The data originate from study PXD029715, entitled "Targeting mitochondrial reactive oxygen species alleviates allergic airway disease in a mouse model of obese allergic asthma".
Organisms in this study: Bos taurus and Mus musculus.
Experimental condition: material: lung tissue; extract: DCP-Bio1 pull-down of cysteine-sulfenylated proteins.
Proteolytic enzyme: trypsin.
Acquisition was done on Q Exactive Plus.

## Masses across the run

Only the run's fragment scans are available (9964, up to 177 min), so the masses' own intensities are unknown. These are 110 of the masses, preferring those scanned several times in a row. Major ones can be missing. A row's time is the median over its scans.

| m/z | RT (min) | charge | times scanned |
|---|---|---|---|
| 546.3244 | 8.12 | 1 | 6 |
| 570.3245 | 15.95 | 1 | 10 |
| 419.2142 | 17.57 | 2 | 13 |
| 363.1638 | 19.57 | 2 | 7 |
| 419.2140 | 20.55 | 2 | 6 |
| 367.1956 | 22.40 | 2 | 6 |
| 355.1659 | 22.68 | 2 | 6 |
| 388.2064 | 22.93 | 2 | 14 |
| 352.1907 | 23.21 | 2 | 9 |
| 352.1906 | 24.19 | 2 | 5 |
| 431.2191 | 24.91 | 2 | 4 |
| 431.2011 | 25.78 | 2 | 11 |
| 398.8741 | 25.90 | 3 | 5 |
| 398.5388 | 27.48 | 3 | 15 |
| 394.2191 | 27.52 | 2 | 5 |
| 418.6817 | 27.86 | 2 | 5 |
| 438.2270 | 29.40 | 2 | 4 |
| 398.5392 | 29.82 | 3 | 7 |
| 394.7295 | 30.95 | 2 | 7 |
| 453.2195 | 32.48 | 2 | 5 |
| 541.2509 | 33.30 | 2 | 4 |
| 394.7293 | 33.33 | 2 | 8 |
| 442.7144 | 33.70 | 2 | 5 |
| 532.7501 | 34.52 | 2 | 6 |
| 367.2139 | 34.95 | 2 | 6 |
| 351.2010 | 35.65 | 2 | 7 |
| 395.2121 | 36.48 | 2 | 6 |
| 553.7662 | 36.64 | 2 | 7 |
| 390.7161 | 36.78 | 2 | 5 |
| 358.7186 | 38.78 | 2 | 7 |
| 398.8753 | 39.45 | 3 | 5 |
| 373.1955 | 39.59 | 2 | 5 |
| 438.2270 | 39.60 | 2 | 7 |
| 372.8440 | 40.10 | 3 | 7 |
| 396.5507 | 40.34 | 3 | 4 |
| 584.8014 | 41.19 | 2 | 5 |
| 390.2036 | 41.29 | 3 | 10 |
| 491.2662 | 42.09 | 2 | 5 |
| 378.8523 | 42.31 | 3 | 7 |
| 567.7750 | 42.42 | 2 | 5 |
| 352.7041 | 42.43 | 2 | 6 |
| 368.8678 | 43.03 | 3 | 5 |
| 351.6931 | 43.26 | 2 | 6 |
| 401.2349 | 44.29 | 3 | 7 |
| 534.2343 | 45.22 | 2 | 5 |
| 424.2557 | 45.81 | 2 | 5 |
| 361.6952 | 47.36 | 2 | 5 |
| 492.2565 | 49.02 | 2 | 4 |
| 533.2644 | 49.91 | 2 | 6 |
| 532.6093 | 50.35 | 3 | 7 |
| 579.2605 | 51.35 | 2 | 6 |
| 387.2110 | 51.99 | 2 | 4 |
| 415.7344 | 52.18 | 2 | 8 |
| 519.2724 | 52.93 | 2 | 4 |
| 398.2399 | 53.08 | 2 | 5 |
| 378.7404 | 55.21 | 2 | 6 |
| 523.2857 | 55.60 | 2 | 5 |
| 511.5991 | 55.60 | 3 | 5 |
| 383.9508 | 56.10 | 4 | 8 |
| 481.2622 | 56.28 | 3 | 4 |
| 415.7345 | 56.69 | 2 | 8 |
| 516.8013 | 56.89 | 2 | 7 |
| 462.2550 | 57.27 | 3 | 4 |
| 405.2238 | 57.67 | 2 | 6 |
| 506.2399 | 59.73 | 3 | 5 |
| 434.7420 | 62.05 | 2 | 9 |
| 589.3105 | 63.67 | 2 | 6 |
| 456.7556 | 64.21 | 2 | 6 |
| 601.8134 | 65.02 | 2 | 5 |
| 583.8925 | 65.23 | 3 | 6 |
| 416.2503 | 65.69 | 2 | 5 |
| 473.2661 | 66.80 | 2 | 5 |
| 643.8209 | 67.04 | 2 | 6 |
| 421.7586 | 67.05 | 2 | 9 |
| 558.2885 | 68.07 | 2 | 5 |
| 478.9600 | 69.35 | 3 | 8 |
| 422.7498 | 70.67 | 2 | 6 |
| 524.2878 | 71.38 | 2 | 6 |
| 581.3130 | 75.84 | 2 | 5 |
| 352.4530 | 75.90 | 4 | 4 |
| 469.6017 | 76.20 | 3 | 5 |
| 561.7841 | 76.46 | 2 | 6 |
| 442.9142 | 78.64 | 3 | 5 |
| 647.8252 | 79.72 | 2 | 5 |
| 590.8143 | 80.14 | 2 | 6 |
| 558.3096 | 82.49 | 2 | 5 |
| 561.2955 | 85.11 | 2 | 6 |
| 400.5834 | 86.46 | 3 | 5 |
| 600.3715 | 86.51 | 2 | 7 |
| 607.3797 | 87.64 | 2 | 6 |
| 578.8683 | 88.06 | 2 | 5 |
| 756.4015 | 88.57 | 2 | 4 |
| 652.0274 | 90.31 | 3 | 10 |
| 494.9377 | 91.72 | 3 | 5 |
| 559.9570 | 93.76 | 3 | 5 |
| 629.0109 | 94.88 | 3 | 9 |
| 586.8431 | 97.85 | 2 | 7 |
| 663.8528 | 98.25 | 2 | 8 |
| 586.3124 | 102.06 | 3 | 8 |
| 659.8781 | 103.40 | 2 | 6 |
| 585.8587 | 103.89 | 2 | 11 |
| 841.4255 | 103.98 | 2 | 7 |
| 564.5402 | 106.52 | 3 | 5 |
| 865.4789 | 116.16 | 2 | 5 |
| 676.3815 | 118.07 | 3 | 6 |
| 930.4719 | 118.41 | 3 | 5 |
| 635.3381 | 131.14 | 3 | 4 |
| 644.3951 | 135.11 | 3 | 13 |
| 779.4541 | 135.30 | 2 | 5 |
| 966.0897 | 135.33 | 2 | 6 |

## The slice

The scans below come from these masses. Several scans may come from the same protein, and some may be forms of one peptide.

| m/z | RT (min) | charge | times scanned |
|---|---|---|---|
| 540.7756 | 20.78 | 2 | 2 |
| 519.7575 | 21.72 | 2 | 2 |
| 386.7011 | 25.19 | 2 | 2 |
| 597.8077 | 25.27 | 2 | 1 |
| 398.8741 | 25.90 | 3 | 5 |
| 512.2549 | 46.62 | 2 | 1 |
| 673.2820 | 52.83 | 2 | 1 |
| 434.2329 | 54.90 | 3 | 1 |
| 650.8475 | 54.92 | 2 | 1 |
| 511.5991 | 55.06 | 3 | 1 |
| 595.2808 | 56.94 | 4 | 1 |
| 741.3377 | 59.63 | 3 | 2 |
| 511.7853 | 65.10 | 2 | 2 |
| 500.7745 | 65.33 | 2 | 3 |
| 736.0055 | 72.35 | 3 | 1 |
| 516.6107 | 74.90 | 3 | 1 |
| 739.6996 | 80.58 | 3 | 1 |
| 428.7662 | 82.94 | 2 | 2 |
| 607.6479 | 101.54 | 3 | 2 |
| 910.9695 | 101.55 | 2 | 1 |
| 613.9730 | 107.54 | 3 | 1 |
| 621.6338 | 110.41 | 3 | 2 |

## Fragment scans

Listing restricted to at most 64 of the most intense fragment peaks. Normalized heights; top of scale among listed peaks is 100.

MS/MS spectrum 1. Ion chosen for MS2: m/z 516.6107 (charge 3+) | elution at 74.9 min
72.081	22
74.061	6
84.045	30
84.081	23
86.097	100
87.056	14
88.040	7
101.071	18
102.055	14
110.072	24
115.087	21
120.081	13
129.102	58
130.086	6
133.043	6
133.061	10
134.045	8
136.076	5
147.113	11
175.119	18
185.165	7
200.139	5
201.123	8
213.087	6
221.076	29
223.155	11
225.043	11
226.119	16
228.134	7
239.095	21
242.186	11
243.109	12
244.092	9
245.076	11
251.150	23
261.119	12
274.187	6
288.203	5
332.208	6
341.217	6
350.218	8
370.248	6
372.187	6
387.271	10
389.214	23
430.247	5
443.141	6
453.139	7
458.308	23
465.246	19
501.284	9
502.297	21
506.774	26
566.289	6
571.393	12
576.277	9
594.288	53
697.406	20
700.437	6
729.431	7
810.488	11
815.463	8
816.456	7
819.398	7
Interpretation: HLVDEPQNLIKQN
ID confidence: near certain, 99%
Source protein: Albumin (ALB, P02769, Bos taurus)
Peak labels:
72.081	22	Imm-V
74.061	6	unassigned
84.045	30	Imm-E-18
84.081	23	Imm-K-17
86.097	100	Imm-L/I
87.056	14	Imm-N
88.040	7	Imm-D
101.071	18	Imm-Q
102.055	14	Imm-E
110.072	24	Imm-H
115.087	21	unassigned
120.081	13	unassigned
129.102	58	unassigned
130.086	6	unassigned
133.043	6	unassigned
133.061	10	y1
134.045	8	unassigned
136.076	5	unassigned
147.113	11	unassigned
175.119	18	unassigned
185.165	7	unassigned
200.139	5	unassigned
201.123	8	unassigned
213.087	6	unassigned
221.076	29	unassigned
223.155	11	a2
225.043	11	unassigned
226.119	16	unassigned
228.134	7	unassigned
239.095	21	unassigned
242.186	11	unassigned
243.109	12	y2-18
244.092	9	y2-17
245.076	11	unassigned
251.150	23	b2
261.119	12	y2
274.187	6	unassigned
288.203	5	unassigned
332.208	6	b3-18
341.217	6	internal-NLI
350.218	8	b3
370.248	6	unassigned
372.187	6	y3-17
387.271	10	unassigned
389.214	23	y3
430.247	5	unassigned
443.141	6	unassigned
453.139	7	unassigned
458.308	23	unassigned
465.246	19	b4
501.284	9	unassigned
502.297	21	y4
506.774	26	unassigned
566.289	6	a5
571.393	12	unassigned
576.277	9	b5-18
594.288	53	b5
697.406	20	unassigned
700.437	6	unassigned
729.431	7	y6
810.488	11	unassigned
815.463	8	unassigned
816.456	7	unassigned
819.398	7	b7

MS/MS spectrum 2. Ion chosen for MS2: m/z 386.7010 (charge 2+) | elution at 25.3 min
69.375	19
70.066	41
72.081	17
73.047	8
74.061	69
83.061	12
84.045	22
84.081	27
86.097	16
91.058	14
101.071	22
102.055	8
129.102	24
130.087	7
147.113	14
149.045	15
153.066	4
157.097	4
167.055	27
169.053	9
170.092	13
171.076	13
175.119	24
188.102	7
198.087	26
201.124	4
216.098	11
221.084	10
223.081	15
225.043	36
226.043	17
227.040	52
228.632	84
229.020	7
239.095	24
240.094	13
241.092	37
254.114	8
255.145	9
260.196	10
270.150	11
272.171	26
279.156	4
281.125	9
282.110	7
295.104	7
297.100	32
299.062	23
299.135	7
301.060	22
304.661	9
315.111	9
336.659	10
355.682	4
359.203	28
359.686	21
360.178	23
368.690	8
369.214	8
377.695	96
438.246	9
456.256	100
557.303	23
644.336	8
Interpretation: QSTPSPR
ID confidence: near certain, 99%
Source protein: PALM2-AKAP2 fusion protein (Pakap, O54931)
Peak labels:
69.375	19	unassigned
70.066	41	Imm-P
72.081	17	unassigned
73.047	8	unassigned
74.061	69	Imm-T
83.061	12	unassigned
84.045	22	Imm-Q-17
84.081	27	unassigned
86.097	16	unassigned
91.058	14	unassigned
101.071	22	a1
102.055	8	unassigned
129.102	24	unassigned
130.087	7	unassigned
147.113	14	unassigned
149.045	15	unassigned
153.066	4	unassigned
157.097	4	unassigned
167.055	27	unassigned
169.053	9	unassigned
170.092	13	unassigned
171.076	13	unassigned
175.119	24	y1
188.102	7	a2
198.087	26	b2-18
201.124	4	unassigned
216.098	11	b2
221.084	10	unassigned
223.081	15	unassigned
225.043	36	unassigned
226.043	17	unassigned
227.040	52	unassigned
228.632	84	y4^2
229.020	7	unassigned
239.095	24	unassigned
240.094	13	unassigned
241.092	37	unassigned
254.114	8	unassigned
255.145	9	y2-17
260.196	10	unassigned
270.150	11	y5-18^2
272.171	26	y2
279.156	4	y5^2
281.125	9	unassigned
282.110	7	unassigned
295.104	7	unassigned
297.100	32	unassigned
299.062	23	unassigned
299.135	7	b3-18
301.060	22	unassigned
304.661	9	unassigned
315.111	9	unassigned
336.659	10	unassigned
355.682	4	unassigned
359.203	28	y3
359.686	21	unassigned
360.178	23	unassigned
368.690	8	unassigned
369.214	8	unassigned
377.695	96	p-18^2
438.246	9	y4-18
456.256	100	y4
557.303	23	y5
644.336	8	y6

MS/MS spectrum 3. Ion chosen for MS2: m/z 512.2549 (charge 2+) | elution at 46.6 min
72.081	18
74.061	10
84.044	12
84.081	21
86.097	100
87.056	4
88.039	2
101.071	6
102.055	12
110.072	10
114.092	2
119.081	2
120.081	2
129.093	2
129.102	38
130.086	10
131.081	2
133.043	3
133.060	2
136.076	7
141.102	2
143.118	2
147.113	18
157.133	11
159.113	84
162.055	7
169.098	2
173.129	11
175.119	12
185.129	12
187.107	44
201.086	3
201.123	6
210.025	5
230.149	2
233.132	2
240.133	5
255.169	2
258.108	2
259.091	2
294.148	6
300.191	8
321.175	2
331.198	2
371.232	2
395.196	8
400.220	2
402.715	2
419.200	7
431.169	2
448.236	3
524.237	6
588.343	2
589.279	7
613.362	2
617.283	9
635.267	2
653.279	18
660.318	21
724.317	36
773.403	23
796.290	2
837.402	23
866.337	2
Interpretation: SVIAEETM[Oxidation]K
ID confidence: near certain, 99%
Source protein: Solute carrier organic anion transporter family member 2A1 (Slco2a1, Q9EPT5)
Peak labels:
72.081	18	Imm-V
74.061	10	Imm-T
84.044	12	Imm-E-18
84.081	21	Imm-K-17
86.097	100	Imm-L/I
87.056	4	unassigned
88.039	2	unassigned
101.071	6	unassigned
102.055	12	Imm-E
110.072	10	unassigned
114.092	2	unassigned
119.081	2	unassigned
120.081	2	unassigned
129.093	2	unassigned
129.102	38	y1-18
130.086	10	y1-17
131.081	2	unassigned
133.043	3	unassigned
133.060	2	unassigned
136.076	7	unassigned
141.102	2	unassigned
143.118	2	unassigned
147.113	18	y1
157.133	11	internal-IA-28
159.113	84	a2
162.055	7	unassigned
169.098	2	b2-18
173.129	11	unassigned
175.119	12	unassigned
185.129	12	internal-IA
187.107	44	b2
201.086	3	internal-AE
201.123	6	unassigned
210.025	5	unassigned
230.149	2	y2-64
233.132	2	unassigned
240.133	5	unassigned
255.169	2	unassigned
258.108	2	unassigned
259.091	2	internal-EE
294.148	6	y2
300.191	8	b3
321.175	2	unassigned
331.198	2	y3-64
371.232	2	b4
395.196	8	y3
400.220	2	unassigned
402.715	2	unassigned
419.200	7	y7^2
431.169	2	unassigned
448.236	3	unassigned
524.237	6	y4
588.343	2	unassigned
589.279	7	y5-64
613.362	2	unassigned
617.283	9	unassigned
635.267	2	y5-18
653.279	18	y5
660.318	21	y6-64
724.317	36	y6
773.403	23	y7-64
796.290	2	unassigned
837.402	23	y7
866.337	2	unassigned

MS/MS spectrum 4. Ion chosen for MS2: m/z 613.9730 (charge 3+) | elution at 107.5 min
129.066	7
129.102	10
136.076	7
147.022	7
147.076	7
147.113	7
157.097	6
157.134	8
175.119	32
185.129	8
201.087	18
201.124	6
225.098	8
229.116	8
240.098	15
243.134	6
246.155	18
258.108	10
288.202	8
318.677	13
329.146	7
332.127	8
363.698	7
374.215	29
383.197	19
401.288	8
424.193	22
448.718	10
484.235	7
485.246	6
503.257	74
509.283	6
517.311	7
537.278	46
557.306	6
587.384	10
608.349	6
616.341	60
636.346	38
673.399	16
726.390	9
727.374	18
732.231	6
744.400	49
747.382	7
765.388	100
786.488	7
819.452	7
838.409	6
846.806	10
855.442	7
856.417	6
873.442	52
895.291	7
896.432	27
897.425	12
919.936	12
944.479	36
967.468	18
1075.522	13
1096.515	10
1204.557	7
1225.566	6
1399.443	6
Interpretation: HSQALVEMAEQLEQAR
ID confidence: near certain, 99%
Source protein: Myosin-14 (Myh14, Q6URW6)
Peak labels:
129.066	7	unassigned
129.102	10	unassigned
136.076	7	unassigned
147.022	7	unassigned
147.076	7	unassigned
147.113	7	unassigned
157.097	6	unassigned
157.134	8	internal-AL-28
175.119	32	y1
185.129	8	internal-AL
201.087	18	internal-AE
201.124	6	internal-VE-28
225.098	8	b2
229.116	8	internal-VE
240.098	15	internal-EQ-18
243.134	6	internal-LE
246.155	18	y2
258.108	10	internal-EQ
288.202	8	unassigned
318.677	13	b6^2
329.146	7	internal-AEQ
332.127	8	internal-EMA
363.698	7	y6-18^2
374.215	29	y3
383.197	19	b7^2
401.288	8	unassigned
424.193	22	b4
448.718	10	b8^2
484.235	7	b9^2
485.246	6	y4-18
503.257	74	y4
509.283	6	a5
517.311	7	unassigned
537.278	46	b5
557.306	6	unassigned
587.384	10	unassigned
608.349	6	a6
616.341	60	y5
636.346	38	b6
673.399	16	unassigned
726.390	9	y6-18
727.374	18	y6-17
732.231	6	unassigned
744.400	49	y6
747.382	7	b7-18
765.388	100	b7
786.488	7	unassigned
819.452	7	unassigned
838.409	6	unassigned
846.806	10	unassigned
855.442	7	unassigned
856.417	6	y7-17
873.442	52	y7
895.291	7	unassigned
896.432	27	b8
897.425	12	unassigned
919.936	12	unassigned
944.479	36	y8
967.468	18	b9
1075.522	13	y9
1096.515	10	b10
1204.557	7	y10
1225.566	6	unassigned
1399.443	6	unassigned

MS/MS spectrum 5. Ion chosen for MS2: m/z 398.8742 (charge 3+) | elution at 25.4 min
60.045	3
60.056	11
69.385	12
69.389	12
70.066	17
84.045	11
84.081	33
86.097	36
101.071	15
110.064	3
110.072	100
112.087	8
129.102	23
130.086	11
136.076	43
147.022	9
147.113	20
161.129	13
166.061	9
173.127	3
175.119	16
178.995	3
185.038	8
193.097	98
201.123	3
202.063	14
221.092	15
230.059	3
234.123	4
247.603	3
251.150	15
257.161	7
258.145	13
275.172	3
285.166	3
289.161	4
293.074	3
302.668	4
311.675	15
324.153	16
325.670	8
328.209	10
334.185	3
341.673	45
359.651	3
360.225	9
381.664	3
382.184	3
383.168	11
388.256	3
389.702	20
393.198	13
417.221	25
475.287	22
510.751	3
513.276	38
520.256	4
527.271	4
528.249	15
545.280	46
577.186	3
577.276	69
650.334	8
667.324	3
Interpretation: RQDLHQQNR
ID confidence: near certain, 99%
Source protein: Epithelial membrane protein 2 (Emp2, O88662)
Peak labels:
60.045	3	unassigned
60.056	11	unassigned
69.385	12	unassigned
69.389	12	unassigned
70.066	17	unassigned
84.045	11	Imm-Q-17
84.081	33	unassigned
86.097	36	Imm-L/I
101.071	15	Imm-Q
110.064	3	unassigned
110.072	100	Imm-H
112.087	8	Imm-R-17
129.102	23	unassigned
130.086	11	unassigned
136.076	43	unassigned
147.022	9	unassigned
147.113	20	unassigned
161.129	13	unassigned
166.061	9	unassigned
173.127	3	unassigned
175.119	16	y1
178.995	3	unassigned
185.038	8	unassigned
193.097	98	unassigned
201.123	3	unassigned
202.063	14	unassigned
221.092	15	unassigned
230.059	3	unassigned
234.123	4	unassigned
247.603	3	unassigned
251.150	15	unassigned
257.161	7	unassigned
258.145	13	unassigned
275.172	3	unassigned
285.166	3	b2
289.161	4	y2
293.074	3	unassigned
302.668	4	unassigned
311.675	15	unassigned
324.153	16	unassigned
325.670	8	b5^2
328.209	10	unassigned
334.185	3	unassigned
341.673	45	y5^2
359.651	3	unassigned
360.225	9	unassigned
381.664	3	unassigned
382.184	3	b3-18
383.168	11	b3-17
388.256	3	unassigned
389.702	20	b6^2
393.198	13	p-17^3
417.221	25	y3
475.287	22	unassigned
510.751	3	b8^2
513.276	38	b4
520.256	4	unassigned
527.271	4	y4-18
528.249	15	y4-17
545.280	46	y4
577.186	3	unassigned
577.276	69	unassigned
650.334	8	b5
667.324	3	unassigned

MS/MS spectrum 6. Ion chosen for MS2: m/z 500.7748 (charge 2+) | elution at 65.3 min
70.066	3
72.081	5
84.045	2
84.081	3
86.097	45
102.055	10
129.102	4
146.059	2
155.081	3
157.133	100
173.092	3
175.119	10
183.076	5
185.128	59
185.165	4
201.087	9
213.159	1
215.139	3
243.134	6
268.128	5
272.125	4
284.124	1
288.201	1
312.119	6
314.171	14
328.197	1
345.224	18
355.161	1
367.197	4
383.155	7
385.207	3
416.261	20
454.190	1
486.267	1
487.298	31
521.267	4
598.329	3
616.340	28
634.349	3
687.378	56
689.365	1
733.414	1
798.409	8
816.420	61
Interpretation: ALEAEAAGLR
ID confidence: near certain, 99%
Source protein: Myosin-14 (Myh14, Q6URW6)
Peak labels:
70.066	3	unassigned
72.081	5	unassigned
84.045	2	Imm-E-18
84.081	3	unassigned
86.097	45	Imm-L/I
102.055	10	Imm-E
129.102	4	unassigned
146.059	2	unassigned
155.081	3	unassigned
157.133	100	a2
173.092	3	internal-EA-28
175.119	10	y1
183.076	5	internal-EA-18
185.128	59	b2
185.165	4	unassigned
201.087	9	internal-EA
213.159	1	unassigned
215.139	3	internal-LE-28
243.134	6	internal-LE
268.128	5	unassigned
272.125	4	internal-AEA
284.124	1	unassigned
288.201	1	y2
312.119	6	unassigned
314.171	14	b3
328.197	1	y3-17
345.224	18	y3
355.161	1	unassigned
367.197	4	b4-18
383.155	7	unassigned
385.207	3	b4
416.261	20	y4
454.190	1	unassigned
486.267	1	unassigned
487.298	31	y5
521.267	4	unassigned
598.329	3	y6-18
616.340	28	y6
634.349	3	unassigned
687.378	56	y7
689.365	1	unassigned
733.414	1	unassigned
798.409	8	y8-18
816.420	61	y8

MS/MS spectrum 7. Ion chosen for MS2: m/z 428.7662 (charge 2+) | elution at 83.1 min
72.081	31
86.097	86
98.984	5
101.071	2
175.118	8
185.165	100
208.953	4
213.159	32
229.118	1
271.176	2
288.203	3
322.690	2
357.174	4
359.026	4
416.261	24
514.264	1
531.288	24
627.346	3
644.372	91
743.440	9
Interpretation: LVLDQLR
ID confidence: very likely, 95%
Source protein: Myosin-14 (Myh14, Q6URW6) (or a close relative)
Peak labels:
72.081	31	Imm-V
86.097	86	Imm-L/I
98.984	5	unassigned
101.071	2	Imm-Q
175.118	8	y1
185.165	100	a2
208.953	4	unassigned
213.159	32	b2
229.118	1	internal-LD
271.176	2	y2-17
288.203	3	y2
322.690	2	y5^2
357.174	4	internal-LDQ
359.026	4	unassigned
416.261	24	y3
514.264	1	y4-17
531.288	24	y4
627.346	3	y5-17
644.372	91	y5
743.440	9	y6

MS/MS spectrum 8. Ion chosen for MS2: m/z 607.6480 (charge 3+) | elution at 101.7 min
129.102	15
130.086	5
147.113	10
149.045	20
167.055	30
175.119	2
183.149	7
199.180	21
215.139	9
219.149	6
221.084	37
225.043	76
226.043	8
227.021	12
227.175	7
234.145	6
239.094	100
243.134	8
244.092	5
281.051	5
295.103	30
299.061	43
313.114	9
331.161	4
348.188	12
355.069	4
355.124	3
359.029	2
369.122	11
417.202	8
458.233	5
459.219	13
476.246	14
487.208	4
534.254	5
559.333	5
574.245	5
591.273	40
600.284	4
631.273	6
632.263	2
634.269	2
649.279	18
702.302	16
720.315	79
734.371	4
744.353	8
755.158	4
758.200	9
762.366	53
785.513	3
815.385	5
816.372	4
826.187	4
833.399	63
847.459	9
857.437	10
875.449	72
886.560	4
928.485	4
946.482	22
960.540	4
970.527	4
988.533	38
Interpretation: KFEEDLLLLEDQNSK
ID confidence: near certain, 99%
Source protein: Myosin-14 (Myh14, Q6URW6)
Peak labels:
129.102	15	y1-18
130.086	5	y1-17
147.113	10	y1
149.045	20	unassigned
167.055	30	unassigned
175.119	2	unassigned
183.149	7	unassigned
199.180	21	internal-LL-28
215.139	9	internal-LE-28
219.149	6	unassigned
221.084	37	unassigned
225.043	76	unassigned
226.043	8	unassigned
227.021	12	unassigned
227.175	7	internal-LL
234.145	6	y2
239.094	100	unassigned
243.134	8	internal-LE
244.092	5	internal-DQ
281.051	5	unassigned
295.103	30	unassigned
299.061	43	unassigned
313.114	9	unassigned
331.161	4	y3-17
348.188	12	y3
355.069	4	unassigned
355.124	3	unassigned
359.029	2	unassigned
369.122	11	unassigned
417.202	8	y7^2
458.233	5	y4-18
459.219	13	y4-17
476.246	14	y4
487.208	4	unassigned
534.254	5	b4
559.333	5	unassigned
574.245	5	y5-17
591.273	40	y5
600.284	4	unassigned
631.273	6	b5-18
632.263	2	unassigned
634.269	2	unassigned
649.279	18	b5
702.302	16	y6-18
720.315	79	y6
734.371	4	a6
744.353	8	b6-18
755.158	4	unassigned
758.200	9	unassigned
762.366	53	b6
785.513	3	unassigned
815.385	5	y7-18
816.372	4	y7-17
826.187	4	unassigned
833.399	63	y7
847.459	9	a7
857.437	10	b7-18
875.449	72	b7
886.560	4	unassigned
928.485	4	unassigned
946.482	22	y8
960.540	4	a8
970.527	4	b8-18
988.533	38	b8

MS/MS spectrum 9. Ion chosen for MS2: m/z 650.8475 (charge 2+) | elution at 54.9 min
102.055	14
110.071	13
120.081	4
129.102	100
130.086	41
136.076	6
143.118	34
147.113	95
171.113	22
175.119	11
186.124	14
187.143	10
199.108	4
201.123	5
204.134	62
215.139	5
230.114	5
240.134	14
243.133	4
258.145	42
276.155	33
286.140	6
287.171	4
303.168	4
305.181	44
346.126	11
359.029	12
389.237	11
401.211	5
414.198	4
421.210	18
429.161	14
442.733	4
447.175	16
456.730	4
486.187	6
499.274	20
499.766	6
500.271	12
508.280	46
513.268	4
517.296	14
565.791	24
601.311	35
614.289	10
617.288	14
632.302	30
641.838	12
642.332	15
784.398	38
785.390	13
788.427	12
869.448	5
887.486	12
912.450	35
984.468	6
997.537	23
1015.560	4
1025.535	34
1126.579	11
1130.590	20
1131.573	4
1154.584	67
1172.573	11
Interpretation: VADQVRDQLEK
ID confidence: near certain, 99%
Source protein: Myosin-14 (Myh14, Q6URW6)
Peak labels:
102.055	14	Imm-E
110.071	13	unassigned
120.081	4	unassigned
129.102	100	y1-18
130.086	41	y1-17
136.076	6	unassigned
143.118	34	a2
147.113	95	y1
171.113	22	b2
175.119	11	unassigned
186.124	14	unassigned
187.143	10	unassigned
199.108	4	unassigned
201.123	5	unassigned
204.134	62	unassigned
215.139	5	internal-LE-28
230.114	5	unassigned
240.134	14	unassigned
243.133	4	internal-LE
258.145	42	a3
276.155	33	y2
286.140	6	b3
287.171	4	unassigned
303.168	4	unassigned
305.181	44	unassigned
346.126	11	unassigned
359.029	12	unassigned
389.237	11	y3
401.211	5	unassigned
414.198	4	b4
421.210	18	unassigned
429.161	14	unassigned
442.733	4	unassigned
447.175	16	unassigned
456.730	4	b8^2
486.187	6	unassigned
499.274	20	y8-18^2
499.766	6	y8-17^2
500.271	12	y4-17
508.280	46	y8^2
513.268	4	b5
517.296	14	y4
565.791	24	y9^2
601.311	35	y10^2
614.289	10	unassigned
617.288	14	unassigned
632.302	30	unassigned
641.838	12	p-18^2
642.332	15	p-17^2
784.398	38	b7
785.390	13	unassigned
788.427	12	y6
869.448	5	unassigned
887.486	12	y7
912.450	35	b8
984.468	6	unassigned
997.537	23	y8-18
1015.560	4	y8
1025.535	34	b9
1126.579	11	a10
1130.590	20	y9
1131.573	4	unassigned
1154.584	67	b10
1172.573	11	unassigned

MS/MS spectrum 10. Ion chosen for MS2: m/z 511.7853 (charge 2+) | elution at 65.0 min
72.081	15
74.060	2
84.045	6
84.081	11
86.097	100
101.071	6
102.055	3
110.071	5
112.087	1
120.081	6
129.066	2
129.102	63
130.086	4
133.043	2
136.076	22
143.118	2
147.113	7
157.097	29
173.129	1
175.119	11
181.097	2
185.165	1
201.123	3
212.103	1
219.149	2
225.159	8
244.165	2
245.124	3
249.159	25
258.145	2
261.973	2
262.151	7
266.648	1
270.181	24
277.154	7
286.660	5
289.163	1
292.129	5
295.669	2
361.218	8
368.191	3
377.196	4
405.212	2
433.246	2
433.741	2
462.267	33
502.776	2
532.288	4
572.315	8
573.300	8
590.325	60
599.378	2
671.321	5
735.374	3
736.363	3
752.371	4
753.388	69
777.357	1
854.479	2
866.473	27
Interpretation: GVLYQTVSR
ID confidence: near certain, 99%
Source protein: Collagen alpha-1(VI) chain (Col6a1, Q04857)
Peak labels:
72.081	15	Imm-V
74.060	2	Imm-T
84.045	6	Imm-Q-17
84.081	11	unassigned
86.097	100	Imm-L/I
101.071	6	Imm-Q
102.055	3	unassigned
110.071	5	unassigned
112.087	1	Imm-R-17
120.081	6	unassigned
129.066	2	unassigned
129.102	63	a2
130.086	4	unassigned
133.043	2	unassigned
136.076	22	Imm-Y
143.118	2	unassigned
147.113	7	unassigned
157.097	29	b2
173.129	1	internal-TV-28
175.119	11	y1
181.097	2	unassigned
185.165	1	unassigned
201.123	3	internal-TV
212.103	1	unassigned
219.149	2	unassigned
225.159	8	unassigned
244.165	2	unassigned
245.124	3	y2-17
249.159	25	internal-LY-28
258.145	2	unassigned
261.973	2	unassigned
262.151	7	y2
266.648	1	unassigned
270.181	24	b3
277.154	7	internal-LY
286.660	5	y5-18^2
289.163	1	unassigned
292.129	5	internal-YQ
295.669	2	y5^2
361.218	8	y3
368.191	3	y6-18^2
377.196	4	y6^2
405.212	2	internal-LYQ
433.246	2	b4
433.741	2	y7^2
462.267	33	y4
502.776	2	p-18^2
532.288	4	unassigned
572.315	8	y5-18
573.300	8	y5-17
590.325	60	y5
599.378	2	unassigned
671.321	5	unassigned
735.374	3	y6-18
736.363	3	y6-17
752.371	4	unassigned
753.388	69	y6
777.357	1	unassigned
854.479	2	unassigned
866.473	27	y7

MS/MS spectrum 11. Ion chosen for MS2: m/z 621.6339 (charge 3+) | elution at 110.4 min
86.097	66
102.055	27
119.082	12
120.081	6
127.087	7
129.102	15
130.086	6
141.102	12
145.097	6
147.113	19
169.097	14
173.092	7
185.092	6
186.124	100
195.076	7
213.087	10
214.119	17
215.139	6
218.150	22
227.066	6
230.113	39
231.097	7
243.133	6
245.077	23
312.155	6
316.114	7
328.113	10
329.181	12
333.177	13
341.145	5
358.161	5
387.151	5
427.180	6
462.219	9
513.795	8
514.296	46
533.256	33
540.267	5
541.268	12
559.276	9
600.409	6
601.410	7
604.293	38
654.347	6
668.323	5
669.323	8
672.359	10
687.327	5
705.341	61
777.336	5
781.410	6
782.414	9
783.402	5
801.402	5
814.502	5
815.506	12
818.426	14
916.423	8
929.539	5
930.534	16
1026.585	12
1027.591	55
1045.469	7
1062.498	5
Interpretation: TQVTELEDELTAAEDAK
ID confidence: near certain, 99%
Source protein: Myosin-14 (Myh14, Q6URW6)
Peak labels:
86.097	66	Imm-L/I
102.055	27	Imm-E
119.082	12	unassigned
120.081	6	unassigned
127.087	7	unassigned
129.102	15	y1-18
130.086	6	y1-17
141.102	12	unassigned
145.097	6	internal-TA-28
147.113	19	y1
169.097	14	unassigned
173.092	7	internal-TA
185.092	6	unassigned
186.124	100	unassigned
195.076	7	unassigned
213.087	10	b2-17
214.119	17	unassigned
215.139	6	internal-LT
218.150	22	y2
227.066	6	internal-ED-18
230.113	39	b2
231.097	7	internal-TE
243.133	6	internal-EL
245.077	23	internal-ED
312.155	6	b3-17
316.114	7	internal-AED
328.113	10	unassigned
329.181	12	b3
333.177	13	y3
341.145	5	unassigned
358.161	5	internal-LED
387.151	5	internal-AAED
427.180	6	unassigned
462.219	9	y4
513.795	8	unassigned
514.296	46	unassigned
533.256	33	y5
540.267	5	unassigned
541.268	12	unassigned
559.276	9	b5
600.409	6	unassigned
601.410	7	unassigned
604.293	38	y6
654.347	6	b6-18
668.323	5	unassigned
669.323	8	unassigned
672.359	10	b6
687.327	5	y7-18
705.341	61	y7
777.336	5	unassigned
781.410	6	unassigned
782.414	9	unassigned
783.402	5	unassigned
801.402	5	b7
814.502	5	unassigned
815.506	12	unassigned
818.426	14	y8
916.423	8	b8
929.539	5	unassigned
930.534	16	unassigned
1026.585	12	unassigned
1027.591	55	unassigned
1045.469	7	b9
1062.498	5	y10

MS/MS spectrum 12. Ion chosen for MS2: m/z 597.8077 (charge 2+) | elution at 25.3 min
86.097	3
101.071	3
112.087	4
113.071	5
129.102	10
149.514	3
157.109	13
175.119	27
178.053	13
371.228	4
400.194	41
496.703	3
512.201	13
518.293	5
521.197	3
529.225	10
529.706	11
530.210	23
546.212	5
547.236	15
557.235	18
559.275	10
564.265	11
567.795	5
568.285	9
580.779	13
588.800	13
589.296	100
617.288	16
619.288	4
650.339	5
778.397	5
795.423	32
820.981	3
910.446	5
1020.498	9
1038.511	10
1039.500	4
Interpretation: RQDLHQQNR
ID confidence: near certain, 99%
Source protein: Epithelial membrane protein 2 (Emp2, O88662)
Peak labels:
86.097	3	Imm-L/I
101.071	3	Imm-Q
112.087	4	Imm-R-17
113.071	5	unassigned
129.102	10	unassigned
149.514	3	unassigned
157.109	13	y1-18
175.119	27	y1
178.053	13	unassigned
371.228	4	unassigned
400.194	41	b3
496.703	3	unassigned
512.201	13	unassigned
518.293	5	unassigned
521.197	3	unassigned
529.225	10	unassigned
529.706	11	unassigned
530.210	23	unassigned
546.212	5	unassigned
547.236	15	unassigned
557.235	18	unassigned
559.275	10	unassigned
564.265	11	unassigned
567.795	5	unassigned
568.285	9	unassigned
580.779	13	unassigned
588.800	13	p-18^2
589.296	100	p-17^2
617.288	16	unassigned
619.288	4	unassigned
650.339	5	b5
778.397	5	b6
795.423	32	y6
820.981	3	unassigned
910.446	5	y7
1020.498	9	b8
1038.511	10	y8
1039.500	4	unassigned

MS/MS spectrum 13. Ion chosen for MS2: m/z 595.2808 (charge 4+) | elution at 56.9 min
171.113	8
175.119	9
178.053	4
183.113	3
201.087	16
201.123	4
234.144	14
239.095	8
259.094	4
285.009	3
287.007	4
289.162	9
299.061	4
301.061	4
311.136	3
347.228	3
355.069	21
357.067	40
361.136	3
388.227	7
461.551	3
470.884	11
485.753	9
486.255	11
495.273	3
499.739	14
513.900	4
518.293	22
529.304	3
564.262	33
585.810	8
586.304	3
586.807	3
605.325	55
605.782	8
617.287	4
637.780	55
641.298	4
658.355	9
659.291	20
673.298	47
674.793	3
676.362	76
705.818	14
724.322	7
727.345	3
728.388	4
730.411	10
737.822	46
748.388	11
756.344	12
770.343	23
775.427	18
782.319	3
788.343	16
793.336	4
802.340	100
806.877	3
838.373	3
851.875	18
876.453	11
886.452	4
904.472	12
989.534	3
Interpretation: RQAQQDRDEM[Oxidation]AEEVASGNLSK
ID confidence: near certain, 99%
Source protein: Myosin-14 (Myh14, Q6URW6)
Peak labels:
171.113	8	internal-VA
175.119	9	unassigned
178.053	4	unassigned
183.113	3	internal-LS-18
201.087	16	internal-AE
201.123	4	internal-LS
234.144	14	y2
239.095	8	unassigned
259.094	4	internal-EE
285.009	3	unassigned
287.007	4	unassigned
289.162	9	unassigned
299.061	4	unassigned
301.061	4	unassigned
311.136	3	unassigned
347.228	3	y3
355.069	21	unassigned
357.067	40	unassigned
361.136	3	unassigned
388.227	7	unassigned
461.551	3	unassigned
470.884	11	unassigned
485.753	9	unassigned
486.255	11	unassigned
495.273	3	unassigned
499.739	14	b8^2
513.900	4	unassigned
518.293	22	y5
529.304	3	unassigned
564.262	33	b9^2
585.810	8	unassigned
586.304	3	unassigned
586.807	3	unassigned
605.325	55	y6
605.782	8	unassigned
617.287	4	y12-18^2
637.780	55	b10^2
641.298	4	unassigned
658.355	9	y7-18
659.291	20	unassigned
673.298	47	b11^2
674.793	3	unassigned
676.362	76	y7
705.818	14	unassigned
724.322	7	unassigned
727.345	3	b6
728.388	4	unassigned
730.411	10	unassigned
737.822	46	b12^2
748.388	11	unassigned
756.344	12	unassigned
770.343	23	unassigned
775.427	18	y8
782.319	3	unassigned
788.343	16	unassigned
793.336	4	b13-18^2
802.340	100	b13^2
806.877	3	unassigned
838.373	3	unassigned
851.875	18	b14^2
876.453	11	unassigned
886.452	4	unassigned
904.472	12	y9
989.534	3	unassigned

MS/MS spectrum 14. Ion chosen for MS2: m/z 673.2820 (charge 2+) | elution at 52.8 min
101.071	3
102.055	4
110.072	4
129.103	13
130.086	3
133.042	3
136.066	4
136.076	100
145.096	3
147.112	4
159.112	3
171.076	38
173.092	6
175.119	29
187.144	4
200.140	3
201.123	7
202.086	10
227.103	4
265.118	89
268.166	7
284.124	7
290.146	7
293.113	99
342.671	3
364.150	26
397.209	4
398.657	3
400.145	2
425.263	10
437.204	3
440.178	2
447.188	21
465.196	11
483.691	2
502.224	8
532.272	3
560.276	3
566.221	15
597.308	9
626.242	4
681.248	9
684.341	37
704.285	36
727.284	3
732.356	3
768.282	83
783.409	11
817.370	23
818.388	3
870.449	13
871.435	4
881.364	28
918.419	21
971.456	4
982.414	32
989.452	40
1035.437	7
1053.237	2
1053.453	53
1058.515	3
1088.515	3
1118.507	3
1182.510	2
Interpretation: YEATISDM[Oxidation]EDR
ID confidence: near certain, 99%
Source protein: Myosin-14 (Myh14, Q6URW6)
Peak labels:
101.071	3	unassigned
102.055	4	Imm-E
110.072	4	unassigned
129.103	13	unassigned
130.086	3	unassigned
133.042	3	unassigned
136.066	4	unassigned
136.076	100	Imm-Y
145.096	3	internal-AT-28
147.112	4	unassigned
159.112	3	unassigned
171.076	38	unassigned
173.092	6	internal-AT
175.119	29	y1
187.144	4	unassigned
200.140	3	unassigned
201.123	7	internal-IS
202.086	10	unassigned
227.103	4	unassigned
265.118	89	a2
268.166	7	unassigned
284.124	7	unassigned
290.146	7	y2
293.113	99	b2
342.671	3	unassigned
364.150	26	b3
397.209	4	unassigned
398.657	3	unassigned
400.145	2	unassigned
425.263	10	unassigned
437.204	3	a4
440.178	2	unassigned
447.188	21	b4-18
465.196	11	b4
483.691	2	unassigned
502.224	8	y4-64
532.272	3	unassigned
560.276	3	b5-18
566.221	15	y4
597.308	9	unassigned
626.242	4	unassigned
681.248	9	y5
684.341	37	unassigned
704.285	36	y6-64
727.284	3	unassigned
732.356	3	unassigned
768.282	83	y6
783.409	11	unassigned
817.370	23	y7-64
818.388	3	unassigned
870.449	13	unassigned
871.435	4	unassigned
881.364	28	y7
918.419	21	y8-64
971.456	4	unassigned
982.414	32	y8
989.452	40	y9-64
1035.437	7	y9-18
1053.237	2	unassigned
1053.453	53	y9
1058.515	3	unassigned
1088.515	3	unassigned
1118.507	3	unassigned
1182.510	2	unassigned

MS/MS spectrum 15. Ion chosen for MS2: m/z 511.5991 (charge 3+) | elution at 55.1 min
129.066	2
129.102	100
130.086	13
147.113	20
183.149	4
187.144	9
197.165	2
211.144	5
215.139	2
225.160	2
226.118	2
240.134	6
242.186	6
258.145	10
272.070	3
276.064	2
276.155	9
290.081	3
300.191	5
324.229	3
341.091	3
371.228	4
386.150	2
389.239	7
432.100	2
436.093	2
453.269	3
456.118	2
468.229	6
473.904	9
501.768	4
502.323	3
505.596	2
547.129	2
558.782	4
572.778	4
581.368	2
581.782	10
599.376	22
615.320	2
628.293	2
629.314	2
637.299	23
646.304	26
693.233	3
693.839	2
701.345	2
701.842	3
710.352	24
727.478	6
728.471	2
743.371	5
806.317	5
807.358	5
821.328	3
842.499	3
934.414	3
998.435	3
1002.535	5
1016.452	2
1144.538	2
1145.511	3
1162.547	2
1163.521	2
Interpretation: LKEC[Carbamidomethyl]C[Carbamidomethyl]DKPLLEK
ID confidence: near certain, 99%
Source protein: Albumin (ALB, P02769, Bos taurus)
Peak labels:
129.066	2	unassigned
129.102	100	y1-18
130.086	13	y1-17
147.113	20	y1
183.149	4	internal-PL-28
187.144	9	unassigned
197.165	2	unassigned
211.144	5	internal-PL
215.139	2	unassigned
225.160	2	b2-17
226.118	2	unassigned
240.134	6	unassigned
242.186	6	b2
258.145	10	y2-18
272.070	3	internal-EC[Carbamidomethyl]-18
276.064	2	internal-C[Carbamidomethyl]D
276.155	9	y2
290.081	3	internal-EC[Carbamidomethyl]
300.191	5	y5^2
324.229	3	internal-PLL
341.091	3	unassigned
371.228	4	b3
386.150	2	unassigned
389.239	7	y3
432.100	2	unassigned
436.093	2	internal-C[Carbamidomethyl]C[Carbamidomethyl]D
453.269	3	internal-PLLE
456.118	2	unassigned
468.229	6	unassigned
473.904	9	y11^3
501.768	4	y8^2
502.323	3	y4
505.596	2	p-18^3
547.129	2	unassigned
558.782	4	unassigned
572.778	4	b9^2
581.368	2	y5-18
581.782	10	y9^2
599.376	22	y5
615.320	2	unassigned
628.293	2	unassigned
629.314	2	b10^2
637.299	23	y10-18^2
646.304	26	y10^2
693.233	3	unassigned
693.839	2	b11^2
701.345	2	y11-18^2
701.842	3	y11-17^2
710.352	24	y11^2
727.478	6	unassigned
728.471	2	unassigned
743.371	5	unassigned
806.317	5	b6
807.358	5	unassigned
821.328	3	unassigned
842.499	3	y7
934.414	3	b7
998.435	3	unassigned
1002.535	5	y8
1016.452	2	unassigned
1144.538	2	b9
1145.511	3	unassigned
1162.547	2	unassigned
1163.521	2	unassigned

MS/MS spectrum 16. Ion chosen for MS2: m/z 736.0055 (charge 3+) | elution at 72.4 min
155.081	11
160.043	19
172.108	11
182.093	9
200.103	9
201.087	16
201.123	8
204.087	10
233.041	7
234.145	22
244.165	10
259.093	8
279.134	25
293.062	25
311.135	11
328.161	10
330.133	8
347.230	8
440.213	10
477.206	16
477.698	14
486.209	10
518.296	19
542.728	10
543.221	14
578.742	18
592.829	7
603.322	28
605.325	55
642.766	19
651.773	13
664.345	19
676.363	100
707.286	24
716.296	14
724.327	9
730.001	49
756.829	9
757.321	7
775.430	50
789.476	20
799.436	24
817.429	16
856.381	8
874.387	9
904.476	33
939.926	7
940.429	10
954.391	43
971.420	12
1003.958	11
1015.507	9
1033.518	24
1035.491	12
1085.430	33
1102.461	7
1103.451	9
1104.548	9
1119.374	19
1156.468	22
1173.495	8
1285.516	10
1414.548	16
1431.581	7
Against scan 13, this peptide measures about 172.10 Da lighter. Recurring here: scan 13's y2, y3, y5, y6, y7, y8 and y9. Shifted by that mass, divided by the ion's charge: scan 13's b12^2 to 651.773 (b11^2 here), b13^2 to 716.296 (b12^2 here).
Interpretation: QAQQDRDEMAEEVASGNLSK
ID confidence: near certain, 99%
Source protein: Myosin-14 (Myh14, Q6URW6)
Peak labels:
155.081	11	unassigned
160.043	19	unassigned
172.108	11	a2
182.093	9	b2-18
200.103	9	b2
201.087	16	internal-AE
201.123	8	internal-LS
204.087	10	unassigned
233.041	7	unassigned
234.145	22	y2
244.165	10	unassigned
259.093	8	internal-EE
279.134	25	unassigned
293.062	25	unassigned
311.135	11	b3-17
328.161	10	b3
330.133	8	unassigned
347.230	8	y3
440.213	10	unassigned
477.206	16	b8-18^2
477.698	14	b8-17^2
486.209	10	b8^2
518.296	19	y5
542.728	10	b9-18^2
543.221	14	b9-17^2
578.742	18	b10-17^2
592.829	7	unassigned
603.322	28	unassigned
605.325	55	y6
642.766	19	b11-18^2
651.773	13	b11^2
664.345	19	unassigned
676.363	100	y7
707.286	24	b12-18^2
716.296	14	b12^2
724.327	9	unassigned
730.001	49	p-18^3
756.829	9	b13-18^2
757.321	7	b13-17^2
775.430	50	y8
789.476	20	unassigned
799.436	24	unassigned
817.429	16	unassigned
856.381	8	unassigned
874.387	9	unassigned
904.476	33	y9
939.926	7	y17^2
940.429	10	y17^2 iso1
954.391	43	b8-17
971.420	12	b8
1003.958	11	y18^2
1015.507	9	y10-18
1033.518	24	y10
1035.491	12	unassigned
1085.430	33	b9-17
1102.461	7	b9
1103.451	9	unassigned
1104.548	9	y11
1119.374	19	unassigned
1156.468	22	b10-17
1173.495	8	b10
1285.516	10	b11-17
1414.548	16	b12-17
1431.581	7	b12

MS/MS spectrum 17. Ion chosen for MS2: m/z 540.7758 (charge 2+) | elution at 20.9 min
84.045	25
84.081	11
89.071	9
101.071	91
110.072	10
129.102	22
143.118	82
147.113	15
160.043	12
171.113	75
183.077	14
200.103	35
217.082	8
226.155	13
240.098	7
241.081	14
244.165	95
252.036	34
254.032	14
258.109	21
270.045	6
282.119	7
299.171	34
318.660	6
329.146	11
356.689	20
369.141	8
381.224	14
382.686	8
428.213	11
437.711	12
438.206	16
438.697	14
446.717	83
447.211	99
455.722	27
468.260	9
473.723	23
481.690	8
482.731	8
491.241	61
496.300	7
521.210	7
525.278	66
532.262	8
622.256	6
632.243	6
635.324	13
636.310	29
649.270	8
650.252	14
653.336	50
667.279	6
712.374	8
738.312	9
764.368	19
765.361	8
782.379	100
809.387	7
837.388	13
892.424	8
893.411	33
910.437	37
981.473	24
Interpretation: VAQEQGSHPK
ID confidence: near certain, 99%
Source protein: Myosin-14 (Myh14, Q6URW6)
Peak labels:
84.045	25	Imm-E-18
84.081	11	Imm-K-17
89.071	9	unassigned
101.071	91	Imm-Q
110.072	10	Imm-H
129.102	22	y1-18
143.118	82	a2
147.113	15	y1
160.043	12	unassigned
171.113	75	b2
183.077	14	unassigned
200.103	35	internal-AQ
217.082	8	unassigned
226.155	13	y2-18
240.098	7	internal-QE-18
241.081	14	unassigned
244.165	95	y2
252.036	34	unassigned
254.032	14	unassigned
258.109	21	internal-QE
270.045	6	unassigned
282.119	7	internal-GSH
299.171	34	b3
318.660	6	y6-17^2
329.146	11	internal-AQE
356.689	20	unassigned
369.141	8	unassigned
381.224	14	y3
382.686	8	y7-18^2
428.213	11	b4
437.711	12	unassigned
438.206	16	unassigned
438.697	14	unassigned
446.717	83	y8-18^2
447.211	99	y8-17^2
455.722	27	y8^2
468.260	9	y4
473.723	23	unassigned
481.690	8	unassigned
482.731	8	y9-17^2
491.241	61	y9^2
496.300	7	unassigned
521.210	7	unassigned
525.278	66	y5
532.262	8	p-17^2
622.256	6	unassigned
632.243	6	unassigned
635.324	13	y6-18
636.310	29	y6-17
649.270	8	unassigned
650.252	14	unassigned
653.336	50	y6
667.279	6	unassigned
712.374	8	unassigned
738.312	9	unassigned
764.368	19	y7-18
765.361	8	unassigned
782.379	100	y7
809.387	7	a8
837.388	13	b8
892.424	8	y8-18
893.411	33	y8-17
910.437	37	y8
981.473	24	y9

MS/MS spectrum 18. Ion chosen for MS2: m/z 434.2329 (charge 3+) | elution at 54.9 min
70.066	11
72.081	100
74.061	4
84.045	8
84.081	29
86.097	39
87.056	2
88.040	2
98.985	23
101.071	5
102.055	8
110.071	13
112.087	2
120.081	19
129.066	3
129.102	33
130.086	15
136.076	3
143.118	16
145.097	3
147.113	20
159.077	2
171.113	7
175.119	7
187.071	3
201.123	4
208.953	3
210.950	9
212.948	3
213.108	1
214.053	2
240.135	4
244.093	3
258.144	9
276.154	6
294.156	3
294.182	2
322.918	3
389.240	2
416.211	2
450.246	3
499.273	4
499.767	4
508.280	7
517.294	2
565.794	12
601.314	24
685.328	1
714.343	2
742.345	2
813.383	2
Same neutral mass as scan 9, at another charge and at about the same time. Recurring here: that scan's b2, y1, y2, y3, y4, y8^2, y9^2 and y10^2.
Interpretation: VADQVRDQLEK
ID confidence: near certain, 99%
Source protein: Myosin-14 (Myh14, Q6URW6)
Peak labels:
70.066	11	unassigned
72.081	100	Imm-V
74.061	4	y1^2
84.045	8	Imm-E-18
84.081	29	Imm-K-17
86.097	39	Imm-L/I
87.056	2	unassigned
88.040	2	Imm-D
98.985	23	unassigned
101.071	5	Imm-Q
102.055	8	Imm-E
110.071	13	unassigned
112.087	2	Imm-R-17
120.081	19	unassigned
129.066	3	unassigned
129.102	33	y1-18
130.086	15	y1-17
136.076	3	unassigned
143.118	16	a2
145.097	3	unassigned
147.113	20	y1
159.077	2	internal-AD-28
171.113	7	b2
175.119	7	unassigned
187.071	3	internal-AD
201.123	4	unassigned
208.953	3	unassigned
210.950	9	unassigned
212.948	3	unassigned
213.108	1	unassigned
214.053	2	unassigned
240.135	4	unassigned
244.093	3	internal-DQ
258.144	9	a3
276.154	6	y2
294.156	3	unassigned
294.182	2	unassigned
322.918	3	unassigned
389.240	2	y3
416.211	2	unassigned
450.246	3	unassigned
499.273	4	y8-18^2
499.767	4	y8-17^2
508.280	7	y8^2
517.294	2	y4
565.794	12	y9^2
601.314	24	y10^2
685.328	1	unassigned
714.343	2	unassigned
742.345	2	unassigned
813.383	2	unassigned

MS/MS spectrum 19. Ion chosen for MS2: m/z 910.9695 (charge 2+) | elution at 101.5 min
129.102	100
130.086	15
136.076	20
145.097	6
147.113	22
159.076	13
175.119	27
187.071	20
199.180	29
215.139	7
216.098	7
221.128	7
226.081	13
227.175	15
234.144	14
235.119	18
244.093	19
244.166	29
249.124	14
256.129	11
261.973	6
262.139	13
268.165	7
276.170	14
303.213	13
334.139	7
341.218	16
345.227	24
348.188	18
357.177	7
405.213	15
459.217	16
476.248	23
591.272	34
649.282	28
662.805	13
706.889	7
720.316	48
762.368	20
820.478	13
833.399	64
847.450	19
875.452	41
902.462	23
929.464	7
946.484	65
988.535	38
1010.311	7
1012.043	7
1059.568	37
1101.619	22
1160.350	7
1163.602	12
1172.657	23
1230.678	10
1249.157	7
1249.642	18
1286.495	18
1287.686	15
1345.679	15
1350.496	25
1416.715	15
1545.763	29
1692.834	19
Same neutral mass as scan 8, in a different charge state and at about the same time. The peaks in common include scan 8's y1, y2, y3, y4, y5, y6, y7 and y8.
Interpretation: KFEEDLLLLEDQNSK
ID confidence: near certain, 99%
Source protein: Myosin-14 (Myh14, Q6URW6)
Peak labels:
129.102	100	y1-18
130.086	15	y1-17
136.076	20	unassigned
145.097	6	unassigned
147.113	22	y1
159.076	13	unassigned
175.119	27	unassigned
187.071	20	unassigned
199.180	29	internal-LL-28
215.139	7	unassigned
216.098	7	internal-DQ-28
221.128	7	unassigned
226.081	13	unassigned
227.175	15	internal-LL
234.144	14	y2
235.119	18	unassigned
244.093	19	internal-DQ
244.166	29	unassigned
249.124	14	unassigned
256.129	11	unassigned
261.973	6	unassigned
262.139	13	unassigned
268.165	7	unassigned
276.170	14	b2
303.213	13	unassigned
334.139	7	unassigned
341.218	16	unassigned
345.227	24	unassigned
348.188	18	y3
357.177	7	unassigned
405.213	15	b3
459.217	16	y4-17
476.248	23	y4
591.272	34	y5
649.282	28	b5
662.805	13	unassigned
706.889	7	unassigned
720.316	48	y6
762.368	20	b6
820.478	13	unassigned
833.399	64	y7
847.450	19	unassigned
875.452	41	b7
902.462	23	p-17^2
929.464	7	y8-17
946.484	65	y8
988.535	38	b8
1010.311	7	unassigned
1012.043	7	unassigned
1059.568	37	y9
1101.619	22	b9
1160.350	7	unassigned
1163.602	12	unassigned
1172.657	23	y10
1230.678	10	unassigned
1249.157	7	unassigned
1249.642	18	unassigned
1286.495	18	unassigned
1287.686	15	y11
1345.679	15	b11
1350.496	25	unassigned
1416.715	15	y12
1545.763	29	y13
1692.834	19	y14

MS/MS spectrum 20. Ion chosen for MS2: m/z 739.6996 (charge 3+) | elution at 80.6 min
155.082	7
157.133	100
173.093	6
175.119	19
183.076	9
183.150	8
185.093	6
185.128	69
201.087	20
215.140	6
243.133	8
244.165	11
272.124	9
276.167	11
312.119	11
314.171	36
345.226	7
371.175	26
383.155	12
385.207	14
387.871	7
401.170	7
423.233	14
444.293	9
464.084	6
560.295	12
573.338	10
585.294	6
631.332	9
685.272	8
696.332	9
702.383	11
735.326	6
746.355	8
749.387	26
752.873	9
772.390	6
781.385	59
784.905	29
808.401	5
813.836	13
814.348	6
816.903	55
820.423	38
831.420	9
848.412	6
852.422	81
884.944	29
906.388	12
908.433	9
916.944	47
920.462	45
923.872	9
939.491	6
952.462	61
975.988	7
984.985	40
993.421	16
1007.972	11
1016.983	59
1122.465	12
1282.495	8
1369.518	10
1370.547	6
Against scan 6, this peptide measures about 1216.54 Da heavier. Recurring here: that scan's b2, b3, b4 and y1.
Interpretation: ALEAEAAGLREQM[Oxidation]EEEVVAR
ID confidence: near certain, 99%
Source protein: Myosin-14 (Myh14, Q6URW6)
Peak labels:
155.082	7	unassigned
157.133	100	a2
173.093	6	internal-EA-28
175.119	19	y1
183.076	9	internal-EA-18
183.150	8	unassigned
185.093	6	unassigned
185.128	69	b2
201.087	20	internal-EA
215.140	6	internal-LE-28
243.133	8	internal-LE
244.165	11	unassigned
272.124	9	internal-AEA
276.167	11	unassigned
312.119	11	unassigned
314.171	36	b3
345.226	7	y3
371.175	26	unassigned
383.155	12	unassigned
385.207	14	b4
387.871	7	unassigned
401.170	7	unassigned
423.233	14	unassigned
444.293	9	y4
464.084	6	unassigned
560.295	12	unassigned
573.338	10	y5
585.294	6	unassigned
631.332	9	unassigned
685.272	8	unassigned
696.332	9	y11^2
702.383	11	y6
735.326	6	unassigned
746.355	8	unassigned
749.387	26	y13-64^2
752.873	9	y12^2
772.390	6	unassigned
781.385	59	y13^2
784.905	29	y14-64^2
808.401	5	unassigned
813.836	13	unassigned
814.348	6	unassigned
816.903	55	y14^2
820.423	38	y15-64^2
831.420	9	y7
848.412	6	unassigned
852.422	81	y15^2
884.944	29	y16-64^2
906.388	12	unassigned
908.433	9	y16-17^2
916.944	47	y16^2
920.462	45	y17-64^2
923.872	9	unassigned
939.491	6	unassigned
952.462	61	y17^2
975.988	7	unassigned
984.985	40	y18-64^2
993.421	16	unassigned
1007.972	11	y18-18^2
1016.983	59	y18^2
1122.465	12	unassigned
1282.495	8	unassigned
1369.518	10	unassigned
1370.547	6	unassigned

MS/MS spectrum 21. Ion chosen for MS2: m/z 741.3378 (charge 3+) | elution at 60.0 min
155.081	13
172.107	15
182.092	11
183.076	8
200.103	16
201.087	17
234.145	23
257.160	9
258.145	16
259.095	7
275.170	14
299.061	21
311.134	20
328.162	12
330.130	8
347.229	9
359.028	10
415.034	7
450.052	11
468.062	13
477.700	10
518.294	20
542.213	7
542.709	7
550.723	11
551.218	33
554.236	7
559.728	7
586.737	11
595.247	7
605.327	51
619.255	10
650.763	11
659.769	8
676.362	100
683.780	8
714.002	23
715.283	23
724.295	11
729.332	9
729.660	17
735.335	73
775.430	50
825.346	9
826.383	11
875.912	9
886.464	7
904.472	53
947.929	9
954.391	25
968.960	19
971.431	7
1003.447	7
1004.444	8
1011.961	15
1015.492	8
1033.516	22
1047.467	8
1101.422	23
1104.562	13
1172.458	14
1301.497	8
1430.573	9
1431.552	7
Relative to scan 16, this peptide measures about 16.00 Da heavier. Recurring here: that scan's y3, y5, y6, y7, y8, y9, y10 and y11. Shifted by that mass, divided by the ion's charge: that scan's b11^2 to 659.769, b12^2 to 724.295, y17^2 to 947.929, y18^2 to 1011.961.
Interpretation: QAQQDRDEM[Oxidation]AEEVASGNLSK
ID confidence: near certain, 99%
Source protein: Myosin-14 (Myh14, Q6URW6)
Peak labels:
155.081	13	unassigned
172.107	15	a2
182.092	11	b2-18
183.076	8	b2-17
200.103	16	b2
201.087	17	internal-AE
234.145	23	y2
257.160	9	unassigned
258.145	16	internal-VAS
259.095	7	internal-EE
275.170	14	unassigned
299.061	21	unassigned
311.134	20	b3-17
328.162	12	b3
330.130	8	internal-AEE
347.229	9	y3
359.028	10	unassigned
415.034	7	unassigned
450.052	11	unassigned
468.062	13	unassigned
477.700	10	b8-17^2
518.294	20	y5
542.213	7	unassigned
542.709	7	unassigned
550.723	11	b9-18^2
551.218	33	b9-17^2
554.236	7	unassigned
559.728	7	b9^2
586.737	11	b10-17^2
595.247	7	b10^2
605.327	51	y6
619.255	10	unassigned
650.763	11	b11-18^2
659.769	8	b11^2
676.362	100	y7
683.780	8	unassigned
714.002	23	unassigned
715.283	23	b12-18^2
724.295	11	b12^2
729.332	9	unassigned
729.660	17	unassigned
735.335	73	p-18^3
775.430	50	y8
825.346	9	b7-17
826.383	11	y15^2
875.912	9	unassigned
886.464	7	y9-18
904.472	53	y9
947.929	9	y17^2
954.391	25	b8-17
968.960	19	unassigned
971.431	7	unassigned
1003.447	7	y18-17^2
1004.444	8	unassigned
1011.961	15	y18^2
1015.492	8	unassigned
1033.516	22	y10
1047.467	8	y19^2
1101.422	23	b9-17
1104.562	13	y11
1172.458	14	b10-17
1301.497	8	b11-17
1430.573	9	unassigned
1431.552	7	unassigned

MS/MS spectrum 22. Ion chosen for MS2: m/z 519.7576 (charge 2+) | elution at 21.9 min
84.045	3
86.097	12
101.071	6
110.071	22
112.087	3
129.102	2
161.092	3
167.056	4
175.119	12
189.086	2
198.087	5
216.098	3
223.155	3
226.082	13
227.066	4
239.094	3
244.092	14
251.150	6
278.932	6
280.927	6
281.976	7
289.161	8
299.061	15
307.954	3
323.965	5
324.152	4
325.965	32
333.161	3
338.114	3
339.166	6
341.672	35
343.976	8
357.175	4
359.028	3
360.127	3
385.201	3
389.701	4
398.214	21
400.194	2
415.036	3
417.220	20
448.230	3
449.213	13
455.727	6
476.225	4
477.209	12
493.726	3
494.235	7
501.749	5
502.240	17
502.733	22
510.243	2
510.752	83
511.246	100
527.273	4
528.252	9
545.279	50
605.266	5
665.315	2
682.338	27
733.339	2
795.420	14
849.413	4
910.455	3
Relative to scan 5, this peptide measures about 156.10 Da lighter. The peaks in common include scan 5's y1, y2, y3, y4 and y5^2. Moved by the same mass: scan 5's b4 to 357.175 (b3 here), b5 to 494.235 (b4 here).
Interpretation: QDLHQQNR
ID confidence: near certain, 99%
Source protein: Epithelial membrane protein 2 (Emp2, O88662)
Peak labels:
84.045	3	Imm-Q-17
86.097	12	Imm-L/I
101.071	6	a1
110.071	22	Imm-H
112.087	3	Imm-R-17
129.102	2	unassigned
161.092	3	unassigned
167.056	4	unassigned
175.119	12	y1
189.086	2	unassigned
198.087	5	unassigned
216.098	3	a2
223.155	3	internal-LH-28
226.082	13	b2-18
227.066	4	b2-17
239.094	3	unassigned
244.092	14	b2
251.150	6	internal-LH
278.932	6	unassigned
280.927	6	unassigned
281.976	7	unassigned
289.161	8	y2
299.061	15	unassigned
307.954	3	unassigned
323.965	5	unassigned
324.152	4	unassigned
325.965	32	unassigned
333.161	3	y5-17^2
338.114	3	unassigned
339.166	6	b3-18
341.672	35	y5^2
343.976	8	unassigned
357.175	4	b3
359.028	3	unassigned
360.127	3	unassigned
385.201	3	unassigned
389.701	4	y6-17^2
398.214	21	y6^2
400.194	2	y3-17
415.036	3	unassigned
417.220	20	y3
448.230	3	unassigned
449.213	13	unassigned
455.727	6	y7^2
476.225	4	b4-18
477.209	12	b4-17
493.726	3	unassigned
494.235	7	b4
501.749	5	unassigned
502.240	17	unassigned
502.733	22	unassigned
510.243	2	unassigned
510.752	83	p-18^2
511.246	100	p-17^2
527.273	4	unassigned
528.252	9	y4-17
545.279	50	y4
605.266	5	b5-17
665.315	2	y5-17
682.338	27	y5
733.339	2	unassigned
795.420	14	y6
849.413	4	unassigned
910.455	3	y7

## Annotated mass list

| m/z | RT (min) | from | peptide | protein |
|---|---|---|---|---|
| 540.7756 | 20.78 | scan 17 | VAQEQGSHPK | Myh14 |
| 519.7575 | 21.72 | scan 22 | QDLHQQNR | Emp2 |
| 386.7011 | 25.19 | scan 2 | QSTPSPR | Pakap |
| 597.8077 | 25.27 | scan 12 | RQDLHQQNR | Emp2 |
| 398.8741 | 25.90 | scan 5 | RQDLHQQNR | Emp2 |
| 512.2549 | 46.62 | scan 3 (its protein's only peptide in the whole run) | SVIAEETM[Oxidation]K | Slco2a1 (rests on one peptide) |
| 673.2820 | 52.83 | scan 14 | YEATISDM[Oxidation]EDR | Myh14 |
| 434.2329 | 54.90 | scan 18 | VADQVRDQLEK | Myh14 |
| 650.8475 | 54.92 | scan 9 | VADQVRDQLEK | Myh14 |
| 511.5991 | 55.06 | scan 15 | LKEC[Carbamidomethyl]C[Carbamidomethyl]DKPLLEK | ALB |
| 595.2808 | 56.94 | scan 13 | RQAQQDRDEM[Oxidation]AEEVASGNLSK | Myh14 |
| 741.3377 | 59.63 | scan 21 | QAQQDRDEM[Oxidation]AEEVASGNLSK | Myh14 |
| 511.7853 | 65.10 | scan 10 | GVLYQTVSR | Col6a1 |
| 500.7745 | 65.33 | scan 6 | ALEAEAAGLR | Myh14 |
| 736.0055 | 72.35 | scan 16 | QAQQDRDEMAEEVASGNLSK | Myh14 |
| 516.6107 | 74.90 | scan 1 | HLVDEPQNLIKQN | ALB |
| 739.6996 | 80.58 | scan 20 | ALEAEAAGLREQM[Oxidation]EEEVVAR | Myh14 |
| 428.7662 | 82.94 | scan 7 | LVLDQLR | Myh14 (or a close relative) |
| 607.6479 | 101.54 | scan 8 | KFEEDLLLLEDQNSK | Myh14 |
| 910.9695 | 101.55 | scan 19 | KFEEDLLLLEDQNSK | Myh14 |
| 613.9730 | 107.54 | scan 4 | HSQALVEMAEQLEQAR | Myh14 |
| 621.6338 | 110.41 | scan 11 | TQVTELEDELTAAEDAK | Myh14 |

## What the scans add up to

- Scans 1 and 15: 2 peptides of Albumin (ALB, P02769, Bos taurus). These scans cover residues 298-309 and 402-414 of its 607 residues.
- Scans 4, 6, 7, 8, 9, 11, 13, 14, 16, 17, 18, 19, 20 and 21: 11 peptides of Myosin-14 (Myh14, Q6URW6). These scans cover residues 576-585, 715-721, 1003-1017, 1053-1063, 1222-1237, 1361-1380, 1567-1583, 1725-1745 and 1885-1895 of its 2000 residues. 1 of the peptides could also come from a close relative.
- Scans 5, 12 and 22: 2 peptides of Epithelial membrane protein 2 (Emp2, O88662). These scans cover residues 125-133 of its 172 residues.